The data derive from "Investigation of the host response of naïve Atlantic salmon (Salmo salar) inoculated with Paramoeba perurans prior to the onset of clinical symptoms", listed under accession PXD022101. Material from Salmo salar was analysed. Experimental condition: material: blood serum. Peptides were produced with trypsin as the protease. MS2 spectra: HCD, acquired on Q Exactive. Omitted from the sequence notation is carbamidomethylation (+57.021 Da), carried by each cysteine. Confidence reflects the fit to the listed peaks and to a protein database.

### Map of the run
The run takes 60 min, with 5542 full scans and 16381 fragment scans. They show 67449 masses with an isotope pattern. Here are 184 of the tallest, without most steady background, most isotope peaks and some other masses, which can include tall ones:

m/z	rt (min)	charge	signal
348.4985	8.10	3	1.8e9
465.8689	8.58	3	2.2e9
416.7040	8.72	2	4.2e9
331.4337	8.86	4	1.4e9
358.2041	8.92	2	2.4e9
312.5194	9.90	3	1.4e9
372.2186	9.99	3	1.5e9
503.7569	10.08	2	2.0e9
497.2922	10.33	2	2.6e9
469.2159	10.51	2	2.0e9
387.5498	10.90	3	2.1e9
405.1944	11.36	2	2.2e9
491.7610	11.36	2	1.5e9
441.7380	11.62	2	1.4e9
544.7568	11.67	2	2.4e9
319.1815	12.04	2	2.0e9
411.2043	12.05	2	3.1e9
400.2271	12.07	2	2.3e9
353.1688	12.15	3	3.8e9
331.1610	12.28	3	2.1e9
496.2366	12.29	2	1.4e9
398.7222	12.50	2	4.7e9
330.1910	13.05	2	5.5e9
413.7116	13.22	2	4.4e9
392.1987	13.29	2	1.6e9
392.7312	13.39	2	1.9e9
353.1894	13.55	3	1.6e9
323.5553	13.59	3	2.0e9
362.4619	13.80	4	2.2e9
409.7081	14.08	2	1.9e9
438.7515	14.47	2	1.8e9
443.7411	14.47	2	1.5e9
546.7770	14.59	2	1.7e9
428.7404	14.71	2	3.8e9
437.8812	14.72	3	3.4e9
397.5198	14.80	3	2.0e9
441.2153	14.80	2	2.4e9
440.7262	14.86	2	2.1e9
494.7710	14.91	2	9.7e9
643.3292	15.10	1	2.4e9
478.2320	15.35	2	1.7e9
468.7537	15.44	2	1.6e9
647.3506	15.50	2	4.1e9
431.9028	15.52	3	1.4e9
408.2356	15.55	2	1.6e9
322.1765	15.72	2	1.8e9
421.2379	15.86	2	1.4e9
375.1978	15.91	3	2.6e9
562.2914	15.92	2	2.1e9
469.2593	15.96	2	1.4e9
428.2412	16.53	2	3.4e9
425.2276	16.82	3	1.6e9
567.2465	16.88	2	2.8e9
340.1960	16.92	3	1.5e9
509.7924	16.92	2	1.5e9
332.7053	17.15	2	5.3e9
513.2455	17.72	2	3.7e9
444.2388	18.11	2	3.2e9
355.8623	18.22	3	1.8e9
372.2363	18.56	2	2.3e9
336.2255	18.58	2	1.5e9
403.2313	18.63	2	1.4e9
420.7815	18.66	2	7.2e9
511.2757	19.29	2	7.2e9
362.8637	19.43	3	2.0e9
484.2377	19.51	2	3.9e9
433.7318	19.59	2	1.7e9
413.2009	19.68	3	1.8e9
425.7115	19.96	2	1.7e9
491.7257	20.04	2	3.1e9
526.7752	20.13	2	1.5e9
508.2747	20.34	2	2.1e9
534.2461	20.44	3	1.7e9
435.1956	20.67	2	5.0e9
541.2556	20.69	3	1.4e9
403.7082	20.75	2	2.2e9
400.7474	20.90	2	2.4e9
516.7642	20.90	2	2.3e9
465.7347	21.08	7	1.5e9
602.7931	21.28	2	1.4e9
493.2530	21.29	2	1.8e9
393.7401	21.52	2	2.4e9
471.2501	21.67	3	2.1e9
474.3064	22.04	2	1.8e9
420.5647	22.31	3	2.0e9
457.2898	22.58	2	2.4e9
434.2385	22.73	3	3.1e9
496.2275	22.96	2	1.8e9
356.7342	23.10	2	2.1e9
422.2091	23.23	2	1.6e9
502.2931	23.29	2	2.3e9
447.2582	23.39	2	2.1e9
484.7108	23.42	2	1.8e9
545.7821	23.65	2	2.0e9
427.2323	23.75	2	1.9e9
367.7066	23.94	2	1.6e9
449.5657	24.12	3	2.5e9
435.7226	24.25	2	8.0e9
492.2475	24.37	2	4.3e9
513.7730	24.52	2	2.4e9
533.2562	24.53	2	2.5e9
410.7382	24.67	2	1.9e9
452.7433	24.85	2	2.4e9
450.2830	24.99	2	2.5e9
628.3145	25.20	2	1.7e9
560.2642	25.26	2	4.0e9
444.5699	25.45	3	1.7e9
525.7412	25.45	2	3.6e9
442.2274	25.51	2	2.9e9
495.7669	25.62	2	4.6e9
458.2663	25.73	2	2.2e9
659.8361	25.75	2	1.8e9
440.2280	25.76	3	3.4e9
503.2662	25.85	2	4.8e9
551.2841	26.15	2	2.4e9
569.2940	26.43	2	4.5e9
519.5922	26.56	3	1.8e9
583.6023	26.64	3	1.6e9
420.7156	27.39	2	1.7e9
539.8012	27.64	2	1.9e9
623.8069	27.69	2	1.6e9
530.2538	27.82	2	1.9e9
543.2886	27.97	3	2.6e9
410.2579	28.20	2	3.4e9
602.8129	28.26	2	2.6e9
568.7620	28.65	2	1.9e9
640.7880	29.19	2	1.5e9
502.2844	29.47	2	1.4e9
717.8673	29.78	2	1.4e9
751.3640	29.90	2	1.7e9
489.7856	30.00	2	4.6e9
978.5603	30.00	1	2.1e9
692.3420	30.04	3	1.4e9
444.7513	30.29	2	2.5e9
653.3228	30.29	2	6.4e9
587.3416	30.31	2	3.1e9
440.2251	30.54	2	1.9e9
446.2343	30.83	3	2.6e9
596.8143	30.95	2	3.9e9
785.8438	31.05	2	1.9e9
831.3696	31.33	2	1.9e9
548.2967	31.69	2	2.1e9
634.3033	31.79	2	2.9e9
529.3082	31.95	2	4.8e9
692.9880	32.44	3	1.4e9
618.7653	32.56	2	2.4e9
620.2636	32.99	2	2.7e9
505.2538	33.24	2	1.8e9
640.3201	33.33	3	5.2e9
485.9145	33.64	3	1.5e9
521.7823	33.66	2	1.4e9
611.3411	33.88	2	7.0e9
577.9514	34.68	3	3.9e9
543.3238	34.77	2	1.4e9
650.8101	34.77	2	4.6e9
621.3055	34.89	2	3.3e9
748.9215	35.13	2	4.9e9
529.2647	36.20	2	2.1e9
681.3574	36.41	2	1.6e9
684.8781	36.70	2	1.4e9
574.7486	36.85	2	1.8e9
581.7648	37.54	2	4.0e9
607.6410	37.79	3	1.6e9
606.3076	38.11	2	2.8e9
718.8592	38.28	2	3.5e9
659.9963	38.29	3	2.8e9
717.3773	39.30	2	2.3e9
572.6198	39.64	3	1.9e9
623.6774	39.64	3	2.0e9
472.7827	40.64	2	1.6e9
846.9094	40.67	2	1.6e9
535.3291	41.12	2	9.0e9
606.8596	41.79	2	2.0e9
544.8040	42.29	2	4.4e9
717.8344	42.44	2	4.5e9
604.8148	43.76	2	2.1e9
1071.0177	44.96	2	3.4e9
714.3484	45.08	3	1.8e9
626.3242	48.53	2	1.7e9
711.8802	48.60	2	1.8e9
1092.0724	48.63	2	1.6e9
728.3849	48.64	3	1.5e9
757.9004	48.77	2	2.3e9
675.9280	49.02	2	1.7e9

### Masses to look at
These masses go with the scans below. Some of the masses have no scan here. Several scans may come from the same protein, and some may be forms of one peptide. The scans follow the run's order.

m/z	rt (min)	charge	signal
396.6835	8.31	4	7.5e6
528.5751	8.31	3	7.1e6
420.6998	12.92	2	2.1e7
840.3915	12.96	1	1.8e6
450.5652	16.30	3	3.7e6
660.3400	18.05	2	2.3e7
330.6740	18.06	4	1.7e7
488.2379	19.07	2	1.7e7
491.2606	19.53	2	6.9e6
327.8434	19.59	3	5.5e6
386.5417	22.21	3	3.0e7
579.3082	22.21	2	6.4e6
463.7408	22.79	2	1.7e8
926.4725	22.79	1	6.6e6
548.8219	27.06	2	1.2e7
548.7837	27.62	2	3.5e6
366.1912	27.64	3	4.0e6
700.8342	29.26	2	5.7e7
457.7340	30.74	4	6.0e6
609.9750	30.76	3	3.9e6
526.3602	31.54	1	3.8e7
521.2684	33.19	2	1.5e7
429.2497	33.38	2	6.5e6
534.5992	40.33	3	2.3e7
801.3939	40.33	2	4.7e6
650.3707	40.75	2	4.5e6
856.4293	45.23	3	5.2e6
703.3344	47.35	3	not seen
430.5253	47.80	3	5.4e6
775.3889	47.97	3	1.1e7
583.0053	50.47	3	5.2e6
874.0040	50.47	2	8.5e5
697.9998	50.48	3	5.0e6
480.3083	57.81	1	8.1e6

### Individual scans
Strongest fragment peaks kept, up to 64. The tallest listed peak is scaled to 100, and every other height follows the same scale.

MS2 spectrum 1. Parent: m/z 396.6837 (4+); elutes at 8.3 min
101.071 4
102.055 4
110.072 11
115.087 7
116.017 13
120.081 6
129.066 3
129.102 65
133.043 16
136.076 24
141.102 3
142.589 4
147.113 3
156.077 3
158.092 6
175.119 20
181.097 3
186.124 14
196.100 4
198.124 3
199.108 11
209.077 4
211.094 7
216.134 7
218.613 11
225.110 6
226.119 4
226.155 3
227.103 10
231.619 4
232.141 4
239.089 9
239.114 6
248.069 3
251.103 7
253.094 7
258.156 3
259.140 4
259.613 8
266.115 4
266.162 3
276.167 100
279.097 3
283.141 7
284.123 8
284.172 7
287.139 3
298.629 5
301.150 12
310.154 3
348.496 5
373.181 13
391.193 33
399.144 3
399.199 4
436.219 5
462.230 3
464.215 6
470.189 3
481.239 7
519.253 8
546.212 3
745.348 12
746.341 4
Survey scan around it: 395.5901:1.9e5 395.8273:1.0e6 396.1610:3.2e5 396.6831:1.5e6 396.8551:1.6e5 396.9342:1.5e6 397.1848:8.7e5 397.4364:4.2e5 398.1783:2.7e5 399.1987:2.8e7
Interpretation: GKDYCSKPEGADTR (prob. 99%)
Annotation:
| m/z | ion |
|---|---|
| 101.071 | int. GA-CO |
| 102.055 | imm(E) |
| 129.066 | int. GA |
| 133.043 | imm(C(cam)) |
| 136.076 | imm(Y) |
| 158.092 | y_1-NH3+ |
| 175.119 | y_1+ |
| 186.124 | b_2+ |
| 196.100 | y_3++ |
| 198.124 | int. SK-H2O |
| 199.108 | int. PE-CO |
| 216.134 | int. SK |
| 226.155 | int. KP |
| 227.103 | int. PE |
| 231.619 | y_4++ |
| 248.069 | int. CS |
| 251.103 | int. DY-CO |
| 258.156 | y_2-H2O+ |
| 259.140 | y_2-NH3+ |
| 276.167 | y_2+ |
| 279.097 | int. DY |
| 283.141 | b_3-H2O+ |
| 284.123 | b_3-NH3+ |
| 301.150 | b_3+ |
| 373.181 | y_7++ |
| 391.193 | y_3+ |
| 436.219 | a_4+ |
| 462.230 | y_4+ |
| 464.215 | b_4+ |
| 470.189 | int. PEGAD |
| 519.253 | y_5+ |
| 745.348 | y_7+ |

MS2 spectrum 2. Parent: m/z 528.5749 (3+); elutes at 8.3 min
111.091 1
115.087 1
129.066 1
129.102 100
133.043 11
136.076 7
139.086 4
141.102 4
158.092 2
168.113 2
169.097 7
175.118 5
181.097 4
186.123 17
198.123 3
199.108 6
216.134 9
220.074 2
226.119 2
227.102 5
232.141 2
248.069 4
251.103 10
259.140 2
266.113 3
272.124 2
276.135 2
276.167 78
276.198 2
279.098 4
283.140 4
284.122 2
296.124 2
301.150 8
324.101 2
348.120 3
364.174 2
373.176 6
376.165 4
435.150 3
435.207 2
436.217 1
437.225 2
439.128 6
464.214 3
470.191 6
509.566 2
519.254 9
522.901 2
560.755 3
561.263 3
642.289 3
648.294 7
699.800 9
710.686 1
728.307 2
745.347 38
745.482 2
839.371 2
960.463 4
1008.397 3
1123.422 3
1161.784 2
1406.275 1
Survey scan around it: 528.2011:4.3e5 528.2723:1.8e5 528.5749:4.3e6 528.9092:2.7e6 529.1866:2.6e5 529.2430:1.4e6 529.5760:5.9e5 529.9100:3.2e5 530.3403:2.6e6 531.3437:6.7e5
The same neutral mass as scan 1, at another charge and at about the same time. The peaks in common include scan 1's b_2+, b_3+, b_4+, y_1+, y_2+, y_5+, y_7+ and y_7++.
Interpretation: GKDYCSKPEGADTR (prob. 99%)
Annotation:
| m/z | ion |
|---|---|
| 129.066 | int. GA |
| 133.043 | imm(C(cam)) |
| 136.076 | imm(Y) |
| 158.092 | y_1-NH3+ |
| 168.113 | b_2-H2O+ |
| 169.097 | b_2-NH3+ |
| 175.118 | y_1+ |
| 186.123 | b_2+ |
| 198.123 | int. SK-H2O |
| 199.108 | int. PE-CO |
| 216.134 | int. SK |
| 220.074 | int. CS-CO |
| 227.102 | int. PE |
| 248.069 | int. CS |
| 251.103 | int. DY-CO |
| 259.140 | y_2-NH3+ |
| 276.167 | y_2+ |
| 279.098 | int. DY |
| 283.140 | b_3-H2O+ |
| 284.122 | b_3-NH3+ |
| 301.150 | b_3+ |
| 324.101 | int. YC |
| 364.174 | y_7-H2O++ |
| 373.176 | y_7++ |
| 376.165 | int. CSK |
| 436.217 | a_4+ |
| 437.225 | y_8++ |
| 439.128 | int. DYC |
| 464.214 | b_4+ |
| 470.191 | int. PEGAD |
| 509.566 | y_13+++ |
| 519.254 | y_5+ |
| 522.901 | prec-NH3+++ |
| 560.755 | y_10++ |
| 642.289 | y_11++ |
| 648.294 | y_6+ |
| 699.800 | y_12++ |
| 745.347 | y_7+ |
| 839.371 | b_7+ |

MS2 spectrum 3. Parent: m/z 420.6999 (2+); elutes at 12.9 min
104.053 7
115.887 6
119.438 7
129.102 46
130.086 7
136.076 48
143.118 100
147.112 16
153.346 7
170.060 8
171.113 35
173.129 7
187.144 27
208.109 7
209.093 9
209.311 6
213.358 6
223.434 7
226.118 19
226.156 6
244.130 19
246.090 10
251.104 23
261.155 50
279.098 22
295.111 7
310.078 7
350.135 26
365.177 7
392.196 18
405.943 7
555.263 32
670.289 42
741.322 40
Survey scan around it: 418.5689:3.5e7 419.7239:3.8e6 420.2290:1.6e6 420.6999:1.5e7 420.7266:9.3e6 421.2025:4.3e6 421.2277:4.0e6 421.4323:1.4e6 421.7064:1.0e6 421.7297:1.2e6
Interpretation: VADYMNK (prob. 99%)
Annotation:
| m/z | ion |
|---|---|
| 104.053 | imm(M) |
| 129.102 | y_1-H2O+ |
| 130.086 | y_1-NH3+ |
| 136.076 | imm(Y) |
| 143.118 | a_2+ |
| 147.112 | y_1+ |
| 171.113 | b_2+ |
| 244.130 | y_2-NH3+ |
| 246.090 | int. MN |
| 251.104 | int. DY-CO |
| 261.155 | y_2+ |
| 279.098 | int. DY |
| 295.111 | int. YM |
| 350.135 | int. ADY |
| 392.196 | y_3+ |
| 555.263 | y_4+ |
| 670.289 | y_5+ |
| 741.322 | y_6+ |

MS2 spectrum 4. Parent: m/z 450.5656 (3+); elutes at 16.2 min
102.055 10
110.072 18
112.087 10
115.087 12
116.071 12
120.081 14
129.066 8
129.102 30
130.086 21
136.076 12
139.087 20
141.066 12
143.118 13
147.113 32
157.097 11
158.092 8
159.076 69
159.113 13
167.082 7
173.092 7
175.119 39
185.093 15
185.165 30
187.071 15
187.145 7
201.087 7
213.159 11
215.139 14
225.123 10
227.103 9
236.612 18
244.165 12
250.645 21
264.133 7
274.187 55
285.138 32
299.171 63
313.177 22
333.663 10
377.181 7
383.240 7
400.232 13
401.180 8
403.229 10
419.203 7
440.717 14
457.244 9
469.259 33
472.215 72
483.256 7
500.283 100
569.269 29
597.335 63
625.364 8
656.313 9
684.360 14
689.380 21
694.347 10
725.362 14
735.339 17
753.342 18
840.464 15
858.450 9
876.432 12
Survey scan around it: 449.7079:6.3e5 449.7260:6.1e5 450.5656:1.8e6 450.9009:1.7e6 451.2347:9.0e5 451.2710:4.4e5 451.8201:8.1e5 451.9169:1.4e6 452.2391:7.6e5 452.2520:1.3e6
Interpretation: AERDPPSPPEVR (prob. 99%)
Annotation:
| m/z | ion |
|---|---|
| 102.055 | imm(E) |
| 112.087 | imm(R-NH3) |
| 157.097 | int. PS-CO |
| 158.092 | y_1-NH3+ |
| 167.082 | int. PS-H2O |
| 173.092 | a_2+ |
| 175.119 | y_1+ |
| 185.093 | int. PS |
| 201.087 | b_2+ |
| 227.103 | int. PE |
| 236.612 | b_4++ |
| 250.645 | y_4++ |
| 274.187 | y_2+ |
| 285.138 | b_5++ |
| 299.171 | y_5++ |
| 333.663 | b_6++ |
| 377.181 | b_7++ |
| 401.180 | int. ERD |
| 403.229 | y_3+ |
| 472.215 | b_4+ |
| 483.256 | y_4-NH3+ |
| 500.283 | y_4+ |
| 569.269 | b_5+ |
| 597.335 | y_5+ |
| 735.339 | b_7-H2O+ |

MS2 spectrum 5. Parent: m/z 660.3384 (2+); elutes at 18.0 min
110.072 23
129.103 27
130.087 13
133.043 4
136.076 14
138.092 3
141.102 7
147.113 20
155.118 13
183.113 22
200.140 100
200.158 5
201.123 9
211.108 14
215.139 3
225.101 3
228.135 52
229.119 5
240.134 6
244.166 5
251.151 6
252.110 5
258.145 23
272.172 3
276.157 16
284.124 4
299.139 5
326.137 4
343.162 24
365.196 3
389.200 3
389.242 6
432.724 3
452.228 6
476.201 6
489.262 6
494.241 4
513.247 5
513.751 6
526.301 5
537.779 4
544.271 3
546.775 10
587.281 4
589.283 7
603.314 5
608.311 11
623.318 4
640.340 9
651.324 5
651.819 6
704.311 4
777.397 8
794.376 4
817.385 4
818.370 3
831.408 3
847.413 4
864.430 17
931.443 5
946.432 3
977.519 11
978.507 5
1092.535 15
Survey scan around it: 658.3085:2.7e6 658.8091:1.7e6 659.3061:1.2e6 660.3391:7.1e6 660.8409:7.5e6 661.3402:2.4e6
Interpretation: NLDLSHNHLEK (prob. 99%)
Annotation:
| m/z | ion |
|---|---|
| 110.072 | imm(H) |
| 129.103 | y_1-H2O+ |
| 130.087 | y_1-NH3+ |
| 147.113 | y_1+ |
| 183.113 | int. LS-H2O |
| 200.140 | a_2+ |
| 201.123 | int. LS |
| 211.108 | b_2-NH3+ |
| 225.101 | int. SH |
| 228.135 | b_2+ |
| 229.119 | int. LD |
| 251.151 | int. HL |
| 252.110 | int. HN |
| 258.145 | y_2-H2O+ |
| 276.157 | y_2+ |
| 326.137 | b_3-NH3+ |
| 343.162 | b_3+ |
| 365.196 | int. NHL |
| 389.200 | y_6++ |
| 389.242 | y_3+ |
| 432.724 | y_7++ |
| 452.228 | int. LSHN |
| 476.201 | int. SHNH |
| 489.262 | y_8++ |
| 513.751 | b_9-H2O++ |
| 526.301 | y_4+ |
| 537.779 | y_9-H2O++ |
| 546.775 | y_9++ |
| 587.281 | b_10++ |
| 603.314 | y_10++ |
| 623.318 | y_5-NH3+ |
| 640.340 | y_5+ |
| 651.324 | prec-H2O++ |
| 651.819 | prec-NH3++ |
| 777.397 | y_6+ |
| 794.376 | b_7+ |
| 847.413 | y_7-NH3+ |
| 864.430 | y_7+ |
| 931.443 | b_8+ |
| 977.519 | y_8+ |
| 1092.535 | y_9+ |

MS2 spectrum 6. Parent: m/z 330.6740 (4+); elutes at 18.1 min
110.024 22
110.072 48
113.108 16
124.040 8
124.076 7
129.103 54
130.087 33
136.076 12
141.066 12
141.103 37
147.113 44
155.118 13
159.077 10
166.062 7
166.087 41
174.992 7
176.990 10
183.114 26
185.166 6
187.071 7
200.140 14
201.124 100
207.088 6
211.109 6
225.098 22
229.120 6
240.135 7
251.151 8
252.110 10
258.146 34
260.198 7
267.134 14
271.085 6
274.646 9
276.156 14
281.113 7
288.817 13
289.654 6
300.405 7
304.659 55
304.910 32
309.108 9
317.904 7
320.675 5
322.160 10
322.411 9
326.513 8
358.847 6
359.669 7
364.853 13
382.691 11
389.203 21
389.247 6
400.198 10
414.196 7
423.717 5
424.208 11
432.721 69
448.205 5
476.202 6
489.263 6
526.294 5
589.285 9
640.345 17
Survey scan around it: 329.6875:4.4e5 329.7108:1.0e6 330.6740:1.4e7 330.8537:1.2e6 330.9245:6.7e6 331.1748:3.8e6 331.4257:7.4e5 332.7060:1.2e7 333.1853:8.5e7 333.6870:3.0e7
Same neutral mass as scan 5, at another charge and at about the same time. The peaks in common include that scan's y_1+, y_2+, y_4+, y_5+, y_6++, y_7++ and y_8++.
Interpretation: NLDLSHNHLEK (prob. 99%)
Annotation:
| m/z | ion |
|---|---|
| 110.072 | imm(H) |
| 129.103 | y_1-H2O+ |
| 130.087 | y_1-NH3+ |
| 147.113 | y_1+ |
| 200.140 | a_2+ |
| 211.109 | b_2-NH3+ |
| 258.146 | y_2-H2O+ |
| 276.156 | y_2+ |
| 288.817 | y_7+++ |
| 320.675 | y_5++ |
| 326.513 | y_8+++ |
| 364.853 | y_9+++ |
| 389.203 | y_6++ |
| 423.717 | y_7-H2O++ |
| 424.208 | y_7-NH3++ |
| 432.721 | y_7++ |
| 476.202 | int. SHNH |
| 489.263 | y_8++ |
| 526.294 | y_4+ |
| 640.345 | y_5+ |

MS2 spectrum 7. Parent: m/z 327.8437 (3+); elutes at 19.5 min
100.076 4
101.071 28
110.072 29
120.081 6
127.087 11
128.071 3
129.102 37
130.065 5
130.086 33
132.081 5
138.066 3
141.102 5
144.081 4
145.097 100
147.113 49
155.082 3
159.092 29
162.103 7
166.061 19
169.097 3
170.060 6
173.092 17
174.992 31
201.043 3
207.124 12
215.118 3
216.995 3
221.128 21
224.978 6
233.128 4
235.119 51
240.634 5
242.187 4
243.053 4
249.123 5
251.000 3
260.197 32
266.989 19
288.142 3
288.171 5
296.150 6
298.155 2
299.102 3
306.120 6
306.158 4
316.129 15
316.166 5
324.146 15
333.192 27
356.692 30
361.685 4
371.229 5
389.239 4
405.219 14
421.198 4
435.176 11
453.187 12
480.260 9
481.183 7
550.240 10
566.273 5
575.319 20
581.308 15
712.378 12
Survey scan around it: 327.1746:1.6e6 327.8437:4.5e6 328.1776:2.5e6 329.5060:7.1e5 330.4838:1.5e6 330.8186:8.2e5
Interpretation: TAPHWEIK (prob. 99%)
Annotation:
| m/z | ion |
|---|---|
| 110.072 | imm(H) |
| 129.102 | y_1-H2O+ |
| 130.086 | y_1-NH3+ |
| 141.102 | int. AP-CO |
| 145.097 | a_2+ |
| 147.113 | y_1+ |
| 155.082 | b_2-H2O+ |
| 159.092 | imm(W) |
| 169.097 | int. AP |
| 173.092 | b_2+ |
| 207.124 | int. PH-CO |
| 235.119 | int. PH |
| 242.187 | y_2-H2O+ |
| 260.197 | y_2+ |
| 288.142 | b_5-H2O++ |
| 296.150 | int. HW-CO |
| 306.158 | int. APH |
| 316.129 | int. WE |
| 324.146 | int. HW |
| 356.692 | y_5++ |
| 371.229 | y_3-H2O+ |
| 389.239 | y_3+ |
| 405.219 | y_6++ |
| 421.198 | int. PHW |
| 435.176 | int. HWE-H2O |
| 453.187 | int. HWE |
| 550.240 | int. PHWE |
| 566.273 | int. HWEI |
| 575.319 | y_4+ |
| 712.378 | y_5+ |

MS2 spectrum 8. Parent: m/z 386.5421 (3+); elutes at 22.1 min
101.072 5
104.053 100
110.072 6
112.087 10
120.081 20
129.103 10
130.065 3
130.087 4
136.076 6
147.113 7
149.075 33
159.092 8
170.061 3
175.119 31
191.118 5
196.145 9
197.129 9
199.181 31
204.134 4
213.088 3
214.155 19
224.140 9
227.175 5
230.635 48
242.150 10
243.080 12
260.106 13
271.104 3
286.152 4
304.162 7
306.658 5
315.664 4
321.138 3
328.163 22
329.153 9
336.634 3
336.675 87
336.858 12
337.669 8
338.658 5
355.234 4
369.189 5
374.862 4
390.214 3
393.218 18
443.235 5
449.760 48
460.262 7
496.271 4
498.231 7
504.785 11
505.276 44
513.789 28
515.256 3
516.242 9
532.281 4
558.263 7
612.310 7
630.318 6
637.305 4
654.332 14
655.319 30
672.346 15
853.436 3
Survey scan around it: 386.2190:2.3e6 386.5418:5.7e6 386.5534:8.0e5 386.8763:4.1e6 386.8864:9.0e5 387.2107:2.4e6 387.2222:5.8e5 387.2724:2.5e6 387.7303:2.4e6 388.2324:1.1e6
Interpretation: MQLIPDRER (prob. 99%)
Annotation:
| m/z | ion |
|---|---|
| 101.072 | imm(Q) |
| 104.053 | imm(M) |
| 112.087 | imm(R-NH3) |
| 175.119 | y_1+ |
| 199.181 | int. LI-CO |
| 213.088 | int. PD |
| 214.155 | int. QL-CO |
| 227.175 | int. LI |
| 230.635 | y_3++ |
| 242.150 | int. QL |
| 243.080 | b_2-NH3+ |
| 260.106 | b_2+ |
| 286.152 | y_2-H2O+ |
| 304.162 | y_2+ |
| 328.163 | y_5-NH3++ |
| 336.675 | y_5++ |
| 355.234 | int. QLI |
| 369.189 | int. PDR |
| 393.218 | y_6++ |
| 443.235 | y_3-NH3+ |
| 449.760 | y_7++ |
| 460.262 | y_3+ |
| 498.231 | int. PDRE |
| 504.785 | y_8-H2O++ |
| 505.276 | y_8-NH3++ |
| 513.789 | y_8++ |
| 558.263 | y_4-NH3+ |
| 654.332 | y_5-H2O+ |
| 655.319 | y_5-NH3+ |
| 672.346 | y_5+ |

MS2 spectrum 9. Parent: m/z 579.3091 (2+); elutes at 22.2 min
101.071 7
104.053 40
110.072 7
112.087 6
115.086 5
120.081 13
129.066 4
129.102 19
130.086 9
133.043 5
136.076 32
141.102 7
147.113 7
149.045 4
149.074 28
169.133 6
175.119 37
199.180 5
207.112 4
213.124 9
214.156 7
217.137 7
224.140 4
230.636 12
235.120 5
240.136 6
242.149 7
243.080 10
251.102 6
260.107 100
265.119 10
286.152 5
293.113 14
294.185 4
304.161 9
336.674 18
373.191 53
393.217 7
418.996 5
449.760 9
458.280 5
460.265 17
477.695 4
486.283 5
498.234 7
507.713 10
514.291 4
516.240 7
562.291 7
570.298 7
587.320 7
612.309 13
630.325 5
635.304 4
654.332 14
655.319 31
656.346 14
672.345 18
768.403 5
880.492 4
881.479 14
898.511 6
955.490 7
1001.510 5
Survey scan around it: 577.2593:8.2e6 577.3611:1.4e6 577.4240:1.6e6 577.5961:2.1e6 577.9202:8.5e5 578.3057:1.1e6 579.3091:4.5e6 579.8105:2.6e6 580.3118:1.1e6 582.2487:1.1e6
The same neutral mass as scan 8, in a different charge state and at about the same time. Shared peaks include scan 8's b_2+, y_1+, y_2+, y_3+, y_5+, y_5++, y_6++ and y_7++.
Interpretation: MQLIPDRER (prob. 99%)
Annotation:
| m/z | ion |
|---|---|
| 101.071 | imm(Q) |
| 104.053 | imm(M) |
| 112.087 | imm(R-NH3) |
| 175.119 | y_1+ |
| 214.156 | int. QL-CO |
| 242.149 | int. QL |
| 243.080 | b_2-NH3+ |
| 260.107 | b_2+ |
| 286.152 | y_2-H2O+ |
| 304.161 | y_2+ |
| 336.674 | y_5++ |
| 373.191 | b_3+ |
| 393.217 | y_6++ |
| 449.760 | y_7++ |
| 460.265 | y_3+ |
| 498.234 | int. PDRE |
| 570.298 | prec-H2O++ |
| 654.332 | y_5-H2O+ |
| 655.319 | y_5-NH3+ |
| 672.345 | y_5+ |
| 768.403 | y_6-NH3+ |
| 880.492 | y_7-H2O+ |
| 881.479 | y_7-NH3+ |
| 898.511 | y_7+ |

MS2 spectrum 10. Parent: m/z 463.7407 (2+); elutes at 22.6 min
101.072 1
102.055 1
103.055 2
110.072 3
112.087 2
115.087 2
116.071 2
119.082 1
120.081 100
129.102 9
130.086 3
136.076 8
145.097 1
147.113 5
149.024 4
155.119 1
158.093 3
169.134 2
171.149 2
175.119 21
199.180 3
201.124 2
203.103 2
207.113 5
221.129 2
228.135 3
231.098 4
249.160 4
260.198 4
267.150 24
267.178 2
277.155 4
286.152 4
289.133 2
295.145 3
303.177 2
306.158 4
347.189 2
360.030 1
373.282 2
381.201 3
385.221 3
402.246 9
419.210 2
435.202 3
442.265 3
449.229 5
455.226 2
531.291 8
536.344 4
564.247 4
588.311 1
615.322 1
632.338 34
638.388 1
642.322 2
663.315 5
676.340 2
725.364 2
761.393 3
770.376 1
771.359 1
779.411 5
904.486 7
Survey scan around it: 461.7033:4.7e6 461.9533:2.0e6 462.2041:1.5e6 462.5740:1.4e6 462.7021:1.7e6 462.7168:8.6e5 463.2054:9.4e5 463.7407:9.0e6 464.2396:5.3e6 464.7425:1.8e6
Interpretation: FFTEVQR (prob. 99%)
Annotation:
| m/z | ion |
|---|---|
| 101.072 | imm(Q) |
| 102.055 | imm(E) |
| 112.087 | imm(R-NH3) |
| 120.081 | imm(F) |
| 158.093 | y_1-NH3+ |
| 175.119 | y_1+ |
| 203.103 | int. TE-CO |
| 228.135 | int. VQ |
| 231.098 | int. TE |
| 267.150 | a_2+ |
| 286.152 | y_2-NH3+ |
| 295.145 | b_2+ |
| 303.177 | y_2+ |
| 381.201 | y_6-H2O++ |
| 385.221 | y_3-NH3+ |
| 402.246 | y_3+ |
| 455.226 | prec-NH3++ |
| 531.291 | y_4+ |
| 632.338 | y_5+ |
| 761.393 | y_6-H2O+ |
| 779.411 | y_6+ |

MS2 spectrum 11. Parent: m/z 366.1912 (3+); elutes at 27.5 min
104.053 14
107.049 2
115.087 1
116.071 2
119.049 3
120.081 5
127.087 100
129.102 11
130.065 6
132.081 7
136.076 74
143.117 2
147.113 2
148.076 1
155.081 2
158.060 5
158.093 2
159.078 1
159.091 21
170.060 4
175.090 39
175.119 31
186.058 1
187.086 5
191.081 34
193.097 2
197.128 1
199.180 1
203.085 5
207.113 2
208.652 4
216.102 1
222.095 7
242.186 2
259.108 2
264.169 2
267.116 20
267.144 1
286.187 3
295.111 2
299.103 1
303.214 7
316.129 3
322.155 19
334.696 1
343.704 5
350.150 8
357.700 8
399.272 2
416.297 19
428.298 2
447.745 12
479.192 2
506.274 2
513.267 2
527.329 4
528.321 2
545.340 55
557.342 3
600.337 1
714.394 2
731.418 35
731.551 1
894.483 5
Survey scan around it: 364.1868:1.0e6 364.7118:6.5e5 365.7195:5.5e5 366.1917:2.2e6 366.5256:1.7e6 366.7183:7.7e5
Interpretation: AMYWELKR (prob. 99%)
Annotation:
| m/z | ion |
|---|---|
| 104.053 | imm(M) |
| 136.076 | imm(Y) |
| 158.093 | y_1-NH3+ |
| 159.091 | imm(W) |
| 175.090 | a_2+ |
| 175.119 | y_1+ |
| 203.085 | b_2+ |
| 208.652 | y_3++ |
| 242.186 | int. LK |
| 264.169 | y_4-H2O++ |
| 267.116 | int. MY-CO |
| 286.187 | y_2-NH3+ |
| 295.111 | int. MY |
| 303.214 | y_2+ |
| 316.129 | int. WE |
| 322.155 | int. YW-CO |
| 350.150 | int. YW |
| 357.700 | y_5-NH3++ |
| 399.272 | y_3-NH3+ |
| 416.297 | y_3+ |
| 447.745 | y_6++ |
| 479.192 | int. YWE |
| 513.267 | y_7++ |
| 527.329 | y_4-H2O+ |
| 545.340 | y_4+ |
| 714.394 | y_5-NH3+ |
| 731.418 | y_5+ |
| 894.483 | y_6+ |

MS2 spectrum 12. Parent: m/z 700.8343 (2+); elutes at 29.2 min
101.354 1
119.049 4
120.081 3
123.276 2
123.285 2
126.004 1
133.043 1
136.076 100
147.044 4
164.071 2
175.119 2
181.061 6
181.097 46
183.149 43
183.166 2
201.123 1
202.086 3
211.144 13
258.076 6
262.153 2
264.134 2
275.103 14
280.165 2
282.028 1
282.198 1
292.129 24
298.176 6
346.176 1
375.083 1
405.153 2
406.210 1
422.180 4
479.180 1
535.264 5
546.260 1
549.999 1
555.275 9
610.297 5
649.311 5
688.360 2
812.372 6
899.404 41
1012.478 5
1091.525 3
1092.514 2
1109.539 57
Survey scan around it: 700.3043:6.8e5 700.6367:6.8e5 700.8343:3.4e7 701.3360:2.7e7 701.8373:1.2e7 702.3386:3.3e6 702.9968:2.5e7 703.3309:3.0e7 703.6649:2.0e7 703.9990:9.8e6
Interpretation: YQPISYNLCSR (prob. 99%)
Annotation:
| m/z | ion |
|---|---|
| 133.043 | imm(C(cam)) |
| 136.076 | imm(Y) |
| 175.119 | y_1+ |
| 183.149 | int. PI-CO |
| 201.123 | int. IS |
| 211.144 | int. PI |
| 262.153 | y_2+ |
| 264.134 | a_2+ |
| 275.103 | b_2-NH3+ |
| 280.165 | int. PIS-H2O |
| 292.129 | b_2+ |
| 298.176 | int. PIS |
| 405.153 | y_3-NH3+ |
| 422.180 | y_3+ |
| 535.264 | y_4+ |
| 555.275 | y_9++ |
| 610.297 | y_10-H2O++ |
| 649.311 | y_5+ |
| 812.372 | y_6+ |
| 899.404 | y_7+ |
| 1091.525 | y_9-H2O+ |
| 1092.514 | y_9-NH3+ |
| 1109.539 | y_9+ |

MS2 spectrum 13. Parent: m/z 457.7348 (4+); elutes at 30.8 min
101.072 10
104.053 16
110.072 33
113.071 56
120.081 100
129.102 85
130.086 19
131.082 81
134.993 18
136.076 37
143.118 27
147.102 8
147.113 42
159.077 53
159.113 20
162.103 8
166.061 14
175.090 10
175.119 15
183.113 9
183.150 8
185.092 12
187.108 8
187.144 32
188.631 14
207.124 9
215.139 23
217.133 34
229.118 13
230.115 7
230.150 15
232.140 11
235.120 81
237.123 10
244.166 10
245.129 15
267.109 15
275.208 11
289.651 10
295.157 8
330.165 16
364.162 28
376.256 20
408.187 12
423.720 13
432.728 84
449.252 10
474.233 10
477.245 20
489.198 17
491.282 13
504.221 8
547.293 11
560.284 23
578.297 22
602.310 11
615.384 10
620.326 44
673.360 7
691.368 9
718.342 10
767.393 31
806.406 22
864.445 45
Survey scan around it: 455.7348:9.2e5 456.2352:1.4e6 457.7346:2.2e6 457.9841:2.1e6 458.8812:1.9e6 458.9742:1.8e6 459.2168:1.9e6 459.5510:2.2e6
Interpretation: GTPHEITLDPFEDTKK (prob. 99%)
Annotation:
| m/z | ion |
|---|---|
| 110.072 | imm(H) |
| 120.081 | imm(F) |
| 129.102 | y_1-H2O+ |
| 130.086 | y_1-NH3+ |
| 131.082 | a_2+ |
| 147.113 | y_1+ |
| 159.077 | b_2+ |
| 187.144 | int. IT-CO |
| 188.631 | y_3++ |
| 207.124 | int. PH-CO |
| 215.139 | int. IT |
| 217.133 | int. PF-CO |
| 229.118 | int. LD |
| 230.150 | int. TK |
| 235.120 | int. PH |
| 245.129 | int. PF |
| 267.109 | int. HE |
| 275.208 | y_2+ |
| 330.165 | int. TLD |
| 364.162 | int. PHE |
| 376.256 | y_3+ |
| 423.720 | y_7-H2O++ |
| 432.728 | y_7++ |
| 477.245 | int. PHEI |
| 489.198 | int. DPFE |
| 491.282 | y_4+ |
| 504.221 | b_5-H2O+ |
| 578.297 | int. PHEIT |
| 602.310 | y_5-H2O+ |
| 620.326 | y_5+ |
| 718.342 | int. PFEDTK |
| 767.393 | y_6+ |
| 864.445 | y_7+ |

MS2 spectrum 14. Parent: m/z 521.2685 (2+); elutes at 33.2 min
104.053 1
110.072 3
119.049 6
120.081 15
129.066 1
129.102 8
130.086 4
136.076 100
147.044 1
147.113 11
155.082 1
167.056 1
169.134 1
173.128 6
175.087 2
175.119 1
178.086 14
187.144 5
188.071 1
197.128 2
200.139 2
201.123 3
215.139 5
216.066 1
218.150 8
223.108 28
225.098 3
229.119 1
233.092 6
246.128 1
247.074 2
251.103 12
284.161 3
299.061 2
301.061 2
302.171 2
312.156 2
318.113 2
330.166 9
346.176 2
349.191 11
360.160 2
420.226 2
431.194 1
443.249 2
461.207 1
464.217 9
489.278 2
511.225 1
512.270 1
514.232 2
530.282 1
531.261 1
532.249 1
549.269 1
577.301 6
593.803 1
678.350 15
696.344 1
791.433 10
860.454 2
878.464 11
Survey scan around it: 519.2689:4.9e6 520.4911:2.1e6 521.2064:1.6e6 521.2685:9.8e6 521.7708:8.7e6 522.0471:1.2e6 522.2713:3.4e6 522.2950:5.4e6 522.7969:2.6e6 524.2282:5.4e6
Interpretation: YSLTLDMAK (prob. 99%)
Annotation:
| m/z | ion |
|---|---|
| 104.053 | imm(M) |
| 129.102 | y_1-H2O+ |
| 130.086 | y_1-NH3+ |
| 136.076 | imm(Y) |
| 147.113 | y_1+ |
| 187.144 | int. LT-CO |
| 197.128 | int. LT-H2O |
| 200.139 | y_2-H2O+ |
| 201.123 | y_2-NH3+ |
| 215.139 | int. LT |
| 218.150 | y_2+ |
| 223.108 | a_2+ |
| 229.119 | int. LD |
| 233.092 | b_2-H2O+ |
| 247.074 | int. DM |
| 251.103 | b_2+ |
| 284.161 | int. SLT-H2O |
| 302.171 | int. SLT |
| 312.156 | int. TLD-H2O |
| 318.113 | int. DMA |
| 330.166 | int. TLD |
| 346.176 | b_3-H2O+ |
| 349.191 | y_3+ |
| 360.160 | int. LDM |
| 431.194 | int. LDMA |
| 443.249 | int. LTLD |
| 461.207 | int. TLDM |
| 464.217 | y_4+ |
| 577.301 | y_5+ |
| 678.350 | y_6+ |
| 791.433 | y_7+ |
| 860.454 | y_8-H2O+ |
| 878.464 | y_8+ |

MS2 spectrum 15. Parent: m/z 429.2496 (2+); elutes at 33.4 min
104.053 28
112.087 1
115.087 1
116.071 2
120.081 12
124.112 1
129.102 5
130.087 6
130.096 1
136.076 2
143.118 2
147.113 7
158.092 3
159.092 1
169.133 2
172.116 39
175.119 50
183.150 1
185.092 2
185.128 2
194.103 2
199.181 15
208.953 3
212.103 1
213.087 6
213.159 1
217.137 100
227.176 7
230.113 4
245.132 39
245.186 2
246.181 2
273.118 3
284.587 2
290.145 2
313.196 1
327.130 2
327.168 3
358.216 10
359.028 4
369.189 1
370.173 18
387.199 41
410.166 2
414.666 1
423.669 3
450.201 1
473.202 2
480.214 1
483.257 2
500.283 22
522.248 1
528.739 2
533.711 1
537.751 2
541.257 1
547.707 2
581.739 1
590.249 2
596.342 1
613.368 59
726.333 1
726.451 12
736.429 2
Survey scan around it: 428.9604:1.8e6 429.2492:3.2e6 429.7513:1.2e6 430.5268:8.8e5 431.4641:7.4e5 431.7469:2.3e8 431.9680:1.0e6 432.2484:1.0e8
Interpretation: MLLIPDR (prob. 99%)
Annotation:
| m/z | ion |
|---|---|
| 104.053 | imm(M) |
| 112.087 | imm(R-NH3) |
| 158.092 | y_1-NH3+ |
| 175.119 | y_1+ |
| 185.092 | int. PD-CO |
| 199.181 | int. LL-CO |
| 213.087 | int. PD |
| 217.137 | a_2+ |
| 227.176 | int. LL |
| 245.132 | b_2+ |
| 273.118 | y_2-NH3+ |
| 290.145 | y_2+ |
| 358.216 | b_3+ |
| 369.189 | y_3-H2O+ |
| 370.173 | y_3-NH3+ |
| 387.199 | y_3+ |
| 483.257 | y_4-NH3+ |
| 500.283 | y_4+ |
| 596.342 | y_5-NH3+ |
| 613.368 | y_5+ |
| 726.451 | y_6+ |

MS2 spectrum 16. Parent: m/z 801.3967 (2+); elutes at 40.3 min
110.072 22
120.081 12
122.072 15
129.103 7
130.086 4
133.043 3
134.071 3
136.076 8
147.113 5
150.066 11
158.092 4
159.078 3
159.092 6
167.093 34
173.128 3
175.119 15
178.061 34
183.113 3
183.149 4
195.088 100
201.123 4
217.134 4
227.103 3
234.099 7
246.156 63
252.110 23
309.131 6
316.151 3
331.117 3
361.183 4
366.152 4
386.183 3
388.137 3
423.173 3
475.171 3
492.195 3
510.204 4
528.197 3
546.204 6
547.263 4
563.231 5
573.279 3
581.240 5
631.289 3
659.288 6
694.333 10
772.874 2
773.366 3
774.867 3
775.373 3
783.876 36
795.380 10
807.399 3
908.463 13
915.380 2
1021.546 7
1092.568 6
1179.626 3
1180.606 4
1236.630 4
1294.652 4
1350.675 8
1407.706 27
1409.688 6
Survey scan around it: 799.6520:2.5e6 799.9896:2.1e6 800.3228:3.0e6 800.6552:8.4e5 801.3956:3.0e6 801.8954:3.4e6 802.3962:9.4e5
Interpretation: GHGGGGSAILTFWDAR (prob. 99%)
Annotation:
| m/z | ion |
|---|---|
| 110.072 | imm(H) |
| 120.081 | imm(F) |
| 158.092 | y_1-NH3+ |
| 159.078 | int. SA |
| 159.092 | imm(W) |
| 167.093 | a_2+ |
| 175.119 | y_1+ |
| 195.088 | b_2+ |
| 234.099 | b_3-H2O+ |
| 246.156 | y_2+ |
| 252.110 | b_3+ |
| 309.131 | b_4+ |
| 361.183 | y_3+ |
| 366.152 | b_5+ |
| 423.173 | b_6+ |
| 492.195 | b_7-H2O+ |
| 510.204 | b_7+ |
| 547.263 | y_4+ |
| 563.231 | b_8-H2O+ |
| 581.240 | b_8+ |
| 694.333 | b_9+ |
| 772.874 | y_15++ |
| 795.380 | y_6+ |
| 807.399 | b_10+ |
| 908.463 | b_11+ |
| 1021.546 | y_8+ |
| 1092.568 | y_9+ |
| 1179.626 | y_10+ |
| 1236.630 | y_11+ |
| 1350.675 | y_13+ |
| 1407.706 | y_14+ |

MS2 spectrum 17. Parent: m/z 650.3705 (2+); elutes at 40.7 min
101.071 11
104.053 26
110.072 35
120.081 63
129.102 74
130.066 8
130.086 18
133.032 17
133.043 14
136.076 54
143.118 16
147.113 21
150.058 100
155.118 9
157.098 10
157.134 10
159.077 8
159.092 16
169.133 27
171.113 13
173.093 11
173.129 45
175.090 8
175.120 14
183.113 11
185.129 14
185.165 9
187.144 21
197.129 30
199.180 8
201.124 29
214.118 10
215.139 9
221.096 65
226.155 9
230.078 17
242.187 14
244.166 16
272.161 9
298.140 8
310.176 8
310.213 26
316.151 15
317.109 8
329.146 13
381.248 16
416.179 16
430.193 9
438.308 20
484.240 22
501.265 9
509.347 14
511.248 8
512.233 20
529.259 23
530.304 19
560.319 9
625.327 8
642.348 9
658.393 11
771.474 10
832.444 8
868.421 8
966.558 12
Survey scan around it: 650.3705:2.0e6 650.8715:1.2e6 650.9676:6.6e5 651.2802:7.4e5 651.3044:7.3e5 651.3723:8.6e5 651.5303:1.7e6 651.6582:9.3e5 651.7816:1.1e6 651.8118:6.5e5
Interpretation: LSDNVLKPVIAM (prob. 99%)
Annotation:
| m/z | ion |
|---|---|
| 104.053 | imm(M) |
| 150.058 | y_1+ |
| 173.129 | a_2+ |
| 183.113 | b_2-H2O+ |
| 201.124 | b_2+ |
| 221.096 | y_2+ |
| 298.140 | b_3-H2O+ |
| 310.213 | int. PVI |
| 316.151 | b_3+ |
| 317.109 | int. SDN |
| 329.146 | int. DNV |
| 381.248 | int. PVIA |
| 416.179 | int. SDNV |
| 430.193 | b_4+ |
| 438.308 | int. VLKP |
| 501.265 | a_5+ |
| 511.248 | b_5-H2O+ |
| 512.233 | b_5-NH3+ |
| 529.259 | b_5+ |
| 530.304 | y_5+ |
| 625.327 | b_6-NH3+ |
| 642.348 | b_6+ |
| 658.393 | y_6+ |
| 771.474 | y_7+ |
| 966.558 | b_9+ |

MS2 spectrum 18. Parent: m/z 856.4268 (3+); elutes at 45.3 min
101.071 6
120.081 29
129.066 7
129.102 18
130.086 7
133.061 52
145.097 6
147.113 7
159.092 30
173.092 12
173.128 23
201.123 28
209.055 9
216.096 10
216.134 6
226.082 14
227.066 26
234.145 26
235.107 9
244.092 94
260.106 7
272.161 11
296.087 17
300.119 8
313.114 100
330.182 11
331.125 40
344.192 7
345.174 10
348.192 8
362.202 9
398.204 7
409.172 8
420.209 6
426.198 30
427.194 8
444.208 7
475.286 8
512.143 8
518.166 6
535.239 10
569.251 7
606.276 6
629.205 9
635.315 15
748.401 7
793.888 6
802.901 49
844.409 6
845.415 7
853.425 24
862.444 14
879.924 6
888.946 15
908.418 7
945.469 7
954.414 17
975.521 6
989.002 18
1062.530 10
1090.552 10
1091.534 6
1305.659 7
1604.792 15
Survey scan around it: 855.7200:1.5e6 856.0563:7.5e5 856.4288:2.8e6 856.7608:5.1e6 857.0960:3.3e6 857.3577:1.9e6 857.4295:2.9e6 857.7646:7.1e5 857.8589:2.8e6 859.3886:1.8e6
Interpretation: DQSLFSLATPSDSKDINLCLQSK (prob. 99%)
Annotation:
| m/z | ion |
|---|---|
| 101.071 | imm(Q) |
| 120.081 | imm(F) |
| 129.102 | y_1-H2O+ |
| 130.086 | y_1-NH3+ |
| 147.113 | y_1+ |
| 173.092 | y_3-NH3++ |
| 173.128 | int. SL-CO |
| 201.123 | int. SL |
| 216.096 | a_2+ |
| 216.134 | y_2-H2O+ |
| 226.082 | b_2-H2O+ |
| 227.066 | b_2-NH3+ |
| 234.145 | y_2+ |
| 235.107 | int. FS |
| 244.092 | b_2+ |
| 272.161 | int. SLA |
| 300.119 | int. PSD |
| 313.114 | b_3-H2O+ |
| 330.182 | int. SLF-H2O |
| 331.125 | b_3+ |
| 344.192 | y_3-H2O+ |
| 345.174 | y_3-NH3+ |
| 348.192 | int. SLF |
| 362.202 | y_3+ |
| 426.198 | b_4-H2O+ |
| 444.208 | b_4+ |
| 475.286 | y_4+ |
| 635.315 | y_5+ |
| 748.401 | y_6+ |
| 793.888 | y_14-H2O++ |
| 802.901 | y_14++ |
| 844.409 | b_8-H2O+ |
| 845.415 | b_8-NH3+ |
| 853.425 | b_16++ |
| 879.924 | y_16-H2O++ |
| 888.946 | y_16++ |
| 975.521 | y_8+ |
| 989.002 | y_18++ |
| 1062.530 | y_19++ |
| 1090.552 | y_9+ |
| 1604.792 | y_14+ |

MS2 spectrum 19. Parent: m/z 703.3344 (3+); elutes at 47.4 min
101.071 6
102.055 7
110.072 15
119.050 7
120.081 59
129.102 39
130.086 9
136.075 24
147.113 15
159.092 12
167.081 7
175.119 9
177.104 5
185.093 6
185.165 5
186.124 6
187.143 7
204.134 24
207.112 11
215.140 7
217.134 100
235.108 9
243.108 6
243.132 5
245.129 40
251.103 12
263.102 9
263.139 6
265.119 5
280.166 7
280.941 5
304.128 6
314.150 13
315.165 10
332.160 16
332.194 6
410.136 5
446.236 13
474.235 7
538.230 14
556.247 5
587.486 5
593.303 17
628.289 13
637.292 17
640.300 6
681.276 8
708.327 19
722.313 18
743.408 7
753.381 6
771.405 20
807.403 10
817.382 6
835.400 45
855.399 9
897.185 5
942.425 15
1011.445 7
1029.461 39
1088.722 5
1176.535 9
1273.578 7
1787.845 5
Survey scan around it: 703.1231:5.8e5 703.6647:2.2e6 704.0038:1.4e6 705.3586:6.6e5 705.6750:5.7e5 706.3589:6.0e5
Interpretation: KM[Oxidation]DFPSIPFSSFDFNQGK (prob. 99%)
Annotation:
| m/z | ion |
|---|---|
| 101.071 | imm(Q) |
| 120.081 | imm(F) |
| 129.102 | y_1-H2O+ |
| 130.086 | y_1-NH3+ |
| 147.113 | y_1+ |
| 167.081 | int. PS-H2O |
| 185.093 | int. PS |
| 186.124 | y_2-H2O+ |
| 204.134 | y_2+ |
| 207.112 | int. FS-CO |
| 217.134 | int. FP-CO |
| 235.108 | int. FS |
| 243.108 | int. NQ |
| 245.129 | int. FP |
| 263.102 | int. DF |
| 314.150 | int. FPS-H2O |
| 315.165 | y_3-NH3+ |
| 332.160 | int. FPS |
| 332.194 | y_3+ |
| 410.136 | int. M[Oxidation]DF |
| 446.236 | y_4+ |
| 474.235 | b_4-CH4SO+ |
| 538.230 | b_4+ |
| 593.303 | y_5+ |
| 628.289 | y_11-H2O++ |
| 637.292 | y_11++ |
| 708.327 | y_6+ |
| 722.313 | b_6+ |
| 771.405 | b_7-CH4SO+ |
| 807.403 | a_7+ |
| 817.382 | b_7-H2O+ |
| 835.400 | b_7+ |
| 855.399 | y_7+ |
| 942.425 | y_8+ |
| 1011.445 | y_9-H2O+ |
| 1029.461 | y_9+ |
| 1176.535 | y_10+ |
| 1273.578 | y_11+ |

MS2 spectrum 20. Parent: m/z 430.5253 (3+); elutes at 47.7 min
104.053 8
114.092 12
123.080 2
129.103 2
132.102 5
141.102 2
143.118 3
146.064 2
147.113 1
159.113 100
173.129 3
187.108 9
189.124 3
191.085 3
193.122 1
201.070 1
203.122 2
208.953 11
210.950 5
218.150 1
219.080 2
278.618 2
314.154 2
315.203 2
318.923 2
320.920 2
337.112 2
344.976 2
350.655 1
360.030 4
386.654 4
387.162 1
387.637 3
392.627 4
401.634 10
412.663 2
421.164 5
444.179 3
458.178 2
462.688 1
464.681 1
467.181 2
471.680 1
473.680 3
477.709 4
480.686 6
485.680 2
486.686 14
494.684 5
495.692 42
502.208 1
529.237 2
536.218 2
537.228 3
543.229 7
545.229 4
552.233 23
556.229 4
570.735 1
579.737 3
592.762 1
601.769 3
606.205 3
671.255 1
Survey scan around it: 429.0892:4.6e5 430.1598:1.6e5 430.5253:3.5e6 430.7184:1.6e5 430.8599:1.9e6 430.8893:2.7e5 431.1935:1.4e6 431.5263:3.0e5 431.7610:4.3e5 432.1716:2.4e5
Interpretation: SVMSLTDSELGL with a calcium ion in place of two protons (+37.947 Da) (unlocalised) (prob. 40%)
Annotation:
| m/z | ion |
|---|---|
| 104.053 | imm(M) |
| 114.092 | y_1-H2O+ |
| 132.102 | y_1+ |
| 159.113 | a_2+ |
| 187.108 | b_2+ |
| 189.124 | y_2+ |
| 556.229 | y_5+ |
| 671.255 | y_6+ |

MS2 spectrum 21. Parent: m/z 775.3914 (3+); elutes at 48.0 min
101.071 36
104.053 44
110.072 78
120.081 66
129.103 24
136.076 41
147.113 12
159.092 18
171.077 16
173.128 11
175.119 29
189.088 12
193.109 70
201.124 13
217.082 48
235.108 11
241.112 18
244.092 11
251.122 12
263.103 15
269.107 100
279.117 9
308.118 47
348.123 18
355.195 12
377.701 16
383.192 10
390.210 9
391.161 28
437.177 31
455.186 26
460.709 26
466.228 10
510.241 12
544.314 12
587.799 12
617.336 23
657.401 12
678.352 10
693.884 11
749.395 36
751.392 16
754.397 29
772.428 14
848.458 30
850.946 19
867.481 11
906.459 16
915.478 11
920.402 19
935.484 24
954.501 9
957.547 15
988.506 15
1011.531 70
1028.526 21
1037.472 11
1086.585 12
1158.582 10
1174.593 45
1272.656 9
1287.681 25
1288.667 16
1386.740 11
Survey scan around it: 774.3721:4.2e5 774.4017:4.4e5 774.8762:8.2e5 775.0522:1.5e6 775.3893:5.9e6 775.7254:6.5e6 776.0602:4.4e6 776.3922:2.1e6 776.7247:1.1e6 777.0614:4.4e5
Interpretation: HMWPGDLTVIYGSLHNLNTR (prob. 99%)
Annotation:
| m/z | ion |
|---|---|
| 104.053 | imm(M) |
| 110.072 | imm(H) |
| 136.076 | imm(Y) |
| 159.092 | imm(W) |
| 173.128 | int. TV-CO |
| 175.119 | y_1+ |
| 201.124 | int. TV |
| 241.112 | a_2+ |
| 269.107 | b_2+ |
| 377.701 | y_6++ |
| 383.192 | int. PGDL |
| 390.210 | y_3+ |
| 437.177 | b_3-H2O+ |
| 455.186 | b_3+ |
| 460.709 | b_8-H2O++ |
| 510.241 | b_9-H2O++ |
| 587.799 | y_10++ |
| 617.336 | y_5+ |
| 693.884 | y_12++ |
| 754.397 | y_6+ |
| 867.481 | y_7+ |
| 920.402 | b_8-H2O+ |
| 935.484 | y_17++ |
| 954.501 | y_8+ |
| 1011.531 | y_9+ |
| 1028.526 | y_18++ |
| 1037.472 | b_9+ |
| 1174.593 | y_10+ |
| 1287.681 | y_11+ |
| 1386.740 | y_12+ |
Further peaks fit a co-eluting peptide: FDQFYVANEFLR, 2+, precursor 774.88. Ions: b_2+ 263.103, b_3+ 391.161, y_5+ 678.352, y_6+ 749.395, y_7+ 848.458

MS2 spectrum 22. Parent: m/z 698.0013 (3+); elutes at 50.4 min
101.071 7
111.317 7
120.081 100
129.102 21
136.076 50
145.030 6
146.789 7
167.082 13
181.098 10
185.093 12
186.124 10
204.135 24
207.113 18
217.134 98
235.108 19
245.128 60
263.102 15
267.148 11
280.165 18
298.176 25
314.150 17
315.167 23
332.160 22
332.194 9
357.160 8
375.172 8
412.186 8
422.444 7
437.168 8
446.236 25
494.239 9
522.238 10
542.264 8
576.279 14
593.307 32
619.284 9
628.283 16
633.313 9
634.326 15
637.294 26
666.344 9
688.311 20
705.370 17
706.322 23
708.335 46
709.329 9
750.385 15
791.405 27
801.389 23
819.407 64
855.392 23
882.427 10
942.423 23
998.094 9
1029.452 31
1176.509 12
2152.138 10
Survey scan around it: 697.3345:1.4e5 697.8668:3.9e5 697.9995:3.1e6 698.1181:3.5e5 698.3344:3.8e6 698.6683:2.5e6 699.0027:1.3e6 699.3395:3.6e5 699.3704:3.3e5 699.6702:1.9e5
Against scan 19, the neutral mass is about 16.00 Da lighter. Recurring here: that scan's y_4+, y_5+, y_6+, y_7+, y_8+, y_9+, y_10+ and y_11++. Moved by the same mass: scan 19's b_4+ to 522.238, b_6+ to 706.322, b_7+ to 819.407.
Interpretation: KMDFPSIPFSSFDFNQGK (prob. 99%)
Annotation:
| m/z | ion |
|---|---|
| 101.071 | imm(Q) |
| 120.081 | imm(F) |
| 129.102 | y_1-H2O+ |
| 167.082 | int. PS-H2O |
| 185.093 | int. PS |
| 186.124 | y_2-H2O+ |
| 204.135 | y_2+ |
| 207.113 | int. FS-CO |
| 217.134 | int. FP-CO |
| 235.108 | int. FS |
| 245.128 | int. FP |
| 263.102 | int. DF |
| 280.165 | int. PSI-H2O |
| 298.176 | int. PSI |
| 314.150 | int. FPS-H2O |
| 315.167 | y_3-NH3+ |
| 332.160 | int. FPS |
| 332.194 | y_3+ |
| 357.160 | b_3-H2O+ |
| 375.172 | b_3+ |
| 437.168 | int. SSFD |
| 446.236 | y_4+ |
| 494.239 | a_4+ |
| 522.238 | b_4+ |
| 576.279 | y_5-NH3+ |
| 593.307 | y_5+ |
| 619.284 | b_5+ |
| 628.283 | y_11-H2O++ |
| 637.294 | y_11++ |
| 688.311 | b_6-H2O+ |
| 706.322 | b_6+ |
| 708.335 | y_6+ |
| 801.389 | b_7-H2O+ |
| 819.407 | b_7+ |
| 855.392 | y_7+ |
| 942.423 | y_8+ |
| 1029.452 | y_9+ |
| 1176.509 | y_10+ |

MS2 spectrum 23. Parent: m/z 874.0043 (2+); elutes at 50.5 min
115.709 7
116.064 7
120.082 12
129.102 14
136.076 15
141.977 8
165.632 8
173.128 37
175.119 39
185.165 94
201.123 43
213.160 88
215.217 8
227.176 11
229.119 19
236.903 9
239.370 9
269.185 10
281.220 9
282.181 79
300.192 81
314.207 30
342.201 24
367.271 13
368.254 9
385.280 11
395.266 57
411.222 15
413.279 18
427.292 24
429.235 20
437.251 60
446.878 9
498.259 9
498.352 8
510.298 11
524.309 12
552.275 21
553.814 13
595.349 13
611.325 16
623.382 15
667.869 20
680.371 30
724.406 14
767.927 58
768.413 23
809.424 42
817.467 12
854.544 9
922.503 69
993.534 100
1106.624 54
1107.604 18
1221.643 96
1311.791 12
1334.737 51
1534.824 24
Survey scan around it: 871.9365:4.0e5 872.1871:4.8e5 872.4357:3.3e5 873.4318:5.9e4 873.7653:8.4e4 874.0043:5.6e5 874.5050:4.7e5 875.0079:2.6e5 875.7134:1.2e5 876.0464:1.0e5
Interpretation: LVSLLDLALEKDYVR (prob. 99%)
Annotation:
| m/z | ion |
|---|---|
| 136.076 | imm(Y) |
| 173.128 | int. SL-CO |
| 175.119 | y_1+ |
| 185.165 | a_2+ |
| 201.123 | int. SL |
| 213.160 | b_2+ |
| 227.176 | int. LL |
| 229.119 | int. LD |
| 282.181 | b_3-H2O+ |
| 300.192 | b_3+ |
| 314.207 | int. SLL |
| 342.201 | int. LLD |
| 385.280 | a_4+ |
| 395.266 | b_4-H2O+ |
| 413.279 | b_4+ |
| 429.235 | int. SLLD |
| 437.251 | y_3+ |
| 552.275 | y_4+ |
| 553.814 | y_9++ |
| 611.325 | y_10++ |
| 623.382 | b_6-H2O+ |
| 667.869 | y_11++ |
| 680.371 | y_5+ |
| 724.406 | y_12++ |
| 767.927 | y_13++ |
| 809.424 | y_6+ |
| 817.467 | y_14++ |
| 922.503 | y_7+ |
| 993.534 | y_8+ |
| 1106.624 | y_9+ |
| 1221.643 | y_10+ |
| 1334.737 | y_11+ |
| 1534.824 | y_13+ |

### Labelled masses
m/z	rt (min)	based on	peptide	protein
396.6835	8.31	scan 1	GKDYCSKPEGADTR	Coagulation factor XIII B chain isoform X1 (A0ABM3CBD8)
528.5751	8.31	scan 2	GKDYCSKPEGADTR	Coagulation factor XIII B chain isoform X1 (A0ABM3CBD8)
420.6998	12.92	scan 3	VADYMNK	Alpha-amylase (A0ABM3EGJ1)
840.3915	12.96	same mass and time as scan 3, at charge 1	VADYMNK	Alpha-amylase (A0ABM3EGJ1)
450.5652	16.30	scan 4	AERDPPSPPEVR	ebi3
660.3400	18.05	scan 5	NLDLSHNHLEK	Leucine-rich alpha-2-glycoprotein isoform X1 (A0A1S3M888)
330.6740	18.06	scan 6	NLDLSHNHLEK	Leucine-rich alpha-2-glycoprotein isoform X1 (A0A1S3M888)
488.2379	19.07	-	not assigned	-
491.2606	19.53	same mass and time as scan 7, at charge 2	TAPHWEIK	selenop2
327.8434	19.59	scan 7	TAPHWEIK	selenop2
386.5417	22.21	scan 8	MQLIPDRER	Coagulation factor XIII B chain isoform X1 (A0ABM3CBD8)
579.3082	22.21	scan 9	MQLIPDRER	Coagulation factor XIII B chain isoform X1 (A0ABM3CBD8)
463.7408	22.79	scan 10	FFTEVQR	CRP
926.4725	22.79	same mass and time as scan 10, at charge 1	FFTEVQR	CRP
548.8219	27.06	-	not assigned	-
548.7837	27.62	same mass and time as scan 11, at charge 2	AMYWELKR	selenop2
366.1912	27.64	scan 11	AMYWELKR	selenop2
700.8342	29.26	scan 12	YQPISYNLCSR	Alpha-amylase (A0ABM3EGJ1)
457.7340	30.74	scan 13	GTPHEITLDPFEDTKK	ebi3
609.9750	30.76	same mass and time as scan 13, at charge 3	GTPHEITLDPFEDTKK	ebi3
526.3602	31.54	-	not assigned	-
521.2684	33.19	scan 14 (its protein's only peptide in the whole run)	YSLTLDMAK	cd44b (rests on one peptide)
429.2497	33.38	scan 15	MLLIPDR	Coagulation factor XIII B chain isoform X1 (A0ABM3CBD8)
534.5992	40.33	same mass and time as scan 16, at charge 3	GHGGGGSAILTFWDAR	Alpha-amylase (A0ABM3EGJ1)
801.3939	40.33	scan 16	GHGGGGSAILTFWDAR	Alpha-amylase (A0ABM3EGJ1)
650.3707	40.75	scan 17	LSDNVLKPVIAM	CRP
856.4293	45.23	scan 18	DQSLFSLATPSDSKDINLCLQSK	CRP
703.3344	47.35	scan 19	KM[Oxidation]DFPSIPFSSFDFNQGK	Alpha-amylase (A0ABM3EGJ1)
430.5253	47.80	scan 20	SVMSLTDSELGL with a calcium ion in place of two protons (+37.947 Da) (unlocalised) (only a guess)	Leucine-rich alpha-2-glycoprotein isoform X1 (A0A1S3M888), if the peptide is right
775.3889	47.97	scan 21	HMWPGDLTVIYGSLHNLNTR	Alpha-amylase (A0ABM3EGJ1)
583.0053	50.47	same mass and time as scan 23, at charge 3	LVSLLDLALEKDYVR	Alpha-amylase (A0ABM3EGJ1)
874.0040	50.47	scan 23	LVSLLDLALEKDYVR	Alpha-amylase (A0ABM3EGJ1)
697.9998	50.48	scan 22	KMDFPSIPFSSFDFNQGK	Alpha-amylase (A0ABM3EGJ1)
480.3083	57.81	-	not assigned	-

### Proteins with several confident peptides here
- Scans 1, 2, 8, 9 and 15: 3 peptides of Coagulation factor XIII B chain isoform X1 (LOC106560552, A0ABM3CBD8). These scans cover residues 51-59 and 85-105 of its 484 residues.
- Scans 3, 12, 16, 19, 21, 22 and 23: 6 peptides of Alpha-amylase (LOC100136478, A0ABM3EGJ1). These scans cover residues 78-88, 139-156, 178-192, 195-201, 217-236 and 320-335 of its 506 residues.
- Scans 4 and 13: 2 peptides of Interleukin-27 subunit beta (ebi3, A0A1S3MRX5). These scans cover residues 42-53 and 209-224 of its 264 residues.
- Scans 7 and 11: 2 peptides of Selenoprotein Pb (selenop2, A0A1S3LYL7). These scans cover residues 37-44 and 106-113 of its 277 residues.
- Scans 10, 17 and 18: 3 peptides of Pentraxin family member (CRP, B5X672). These scans cover residues 46-57 and 63-92 of its 231 residues.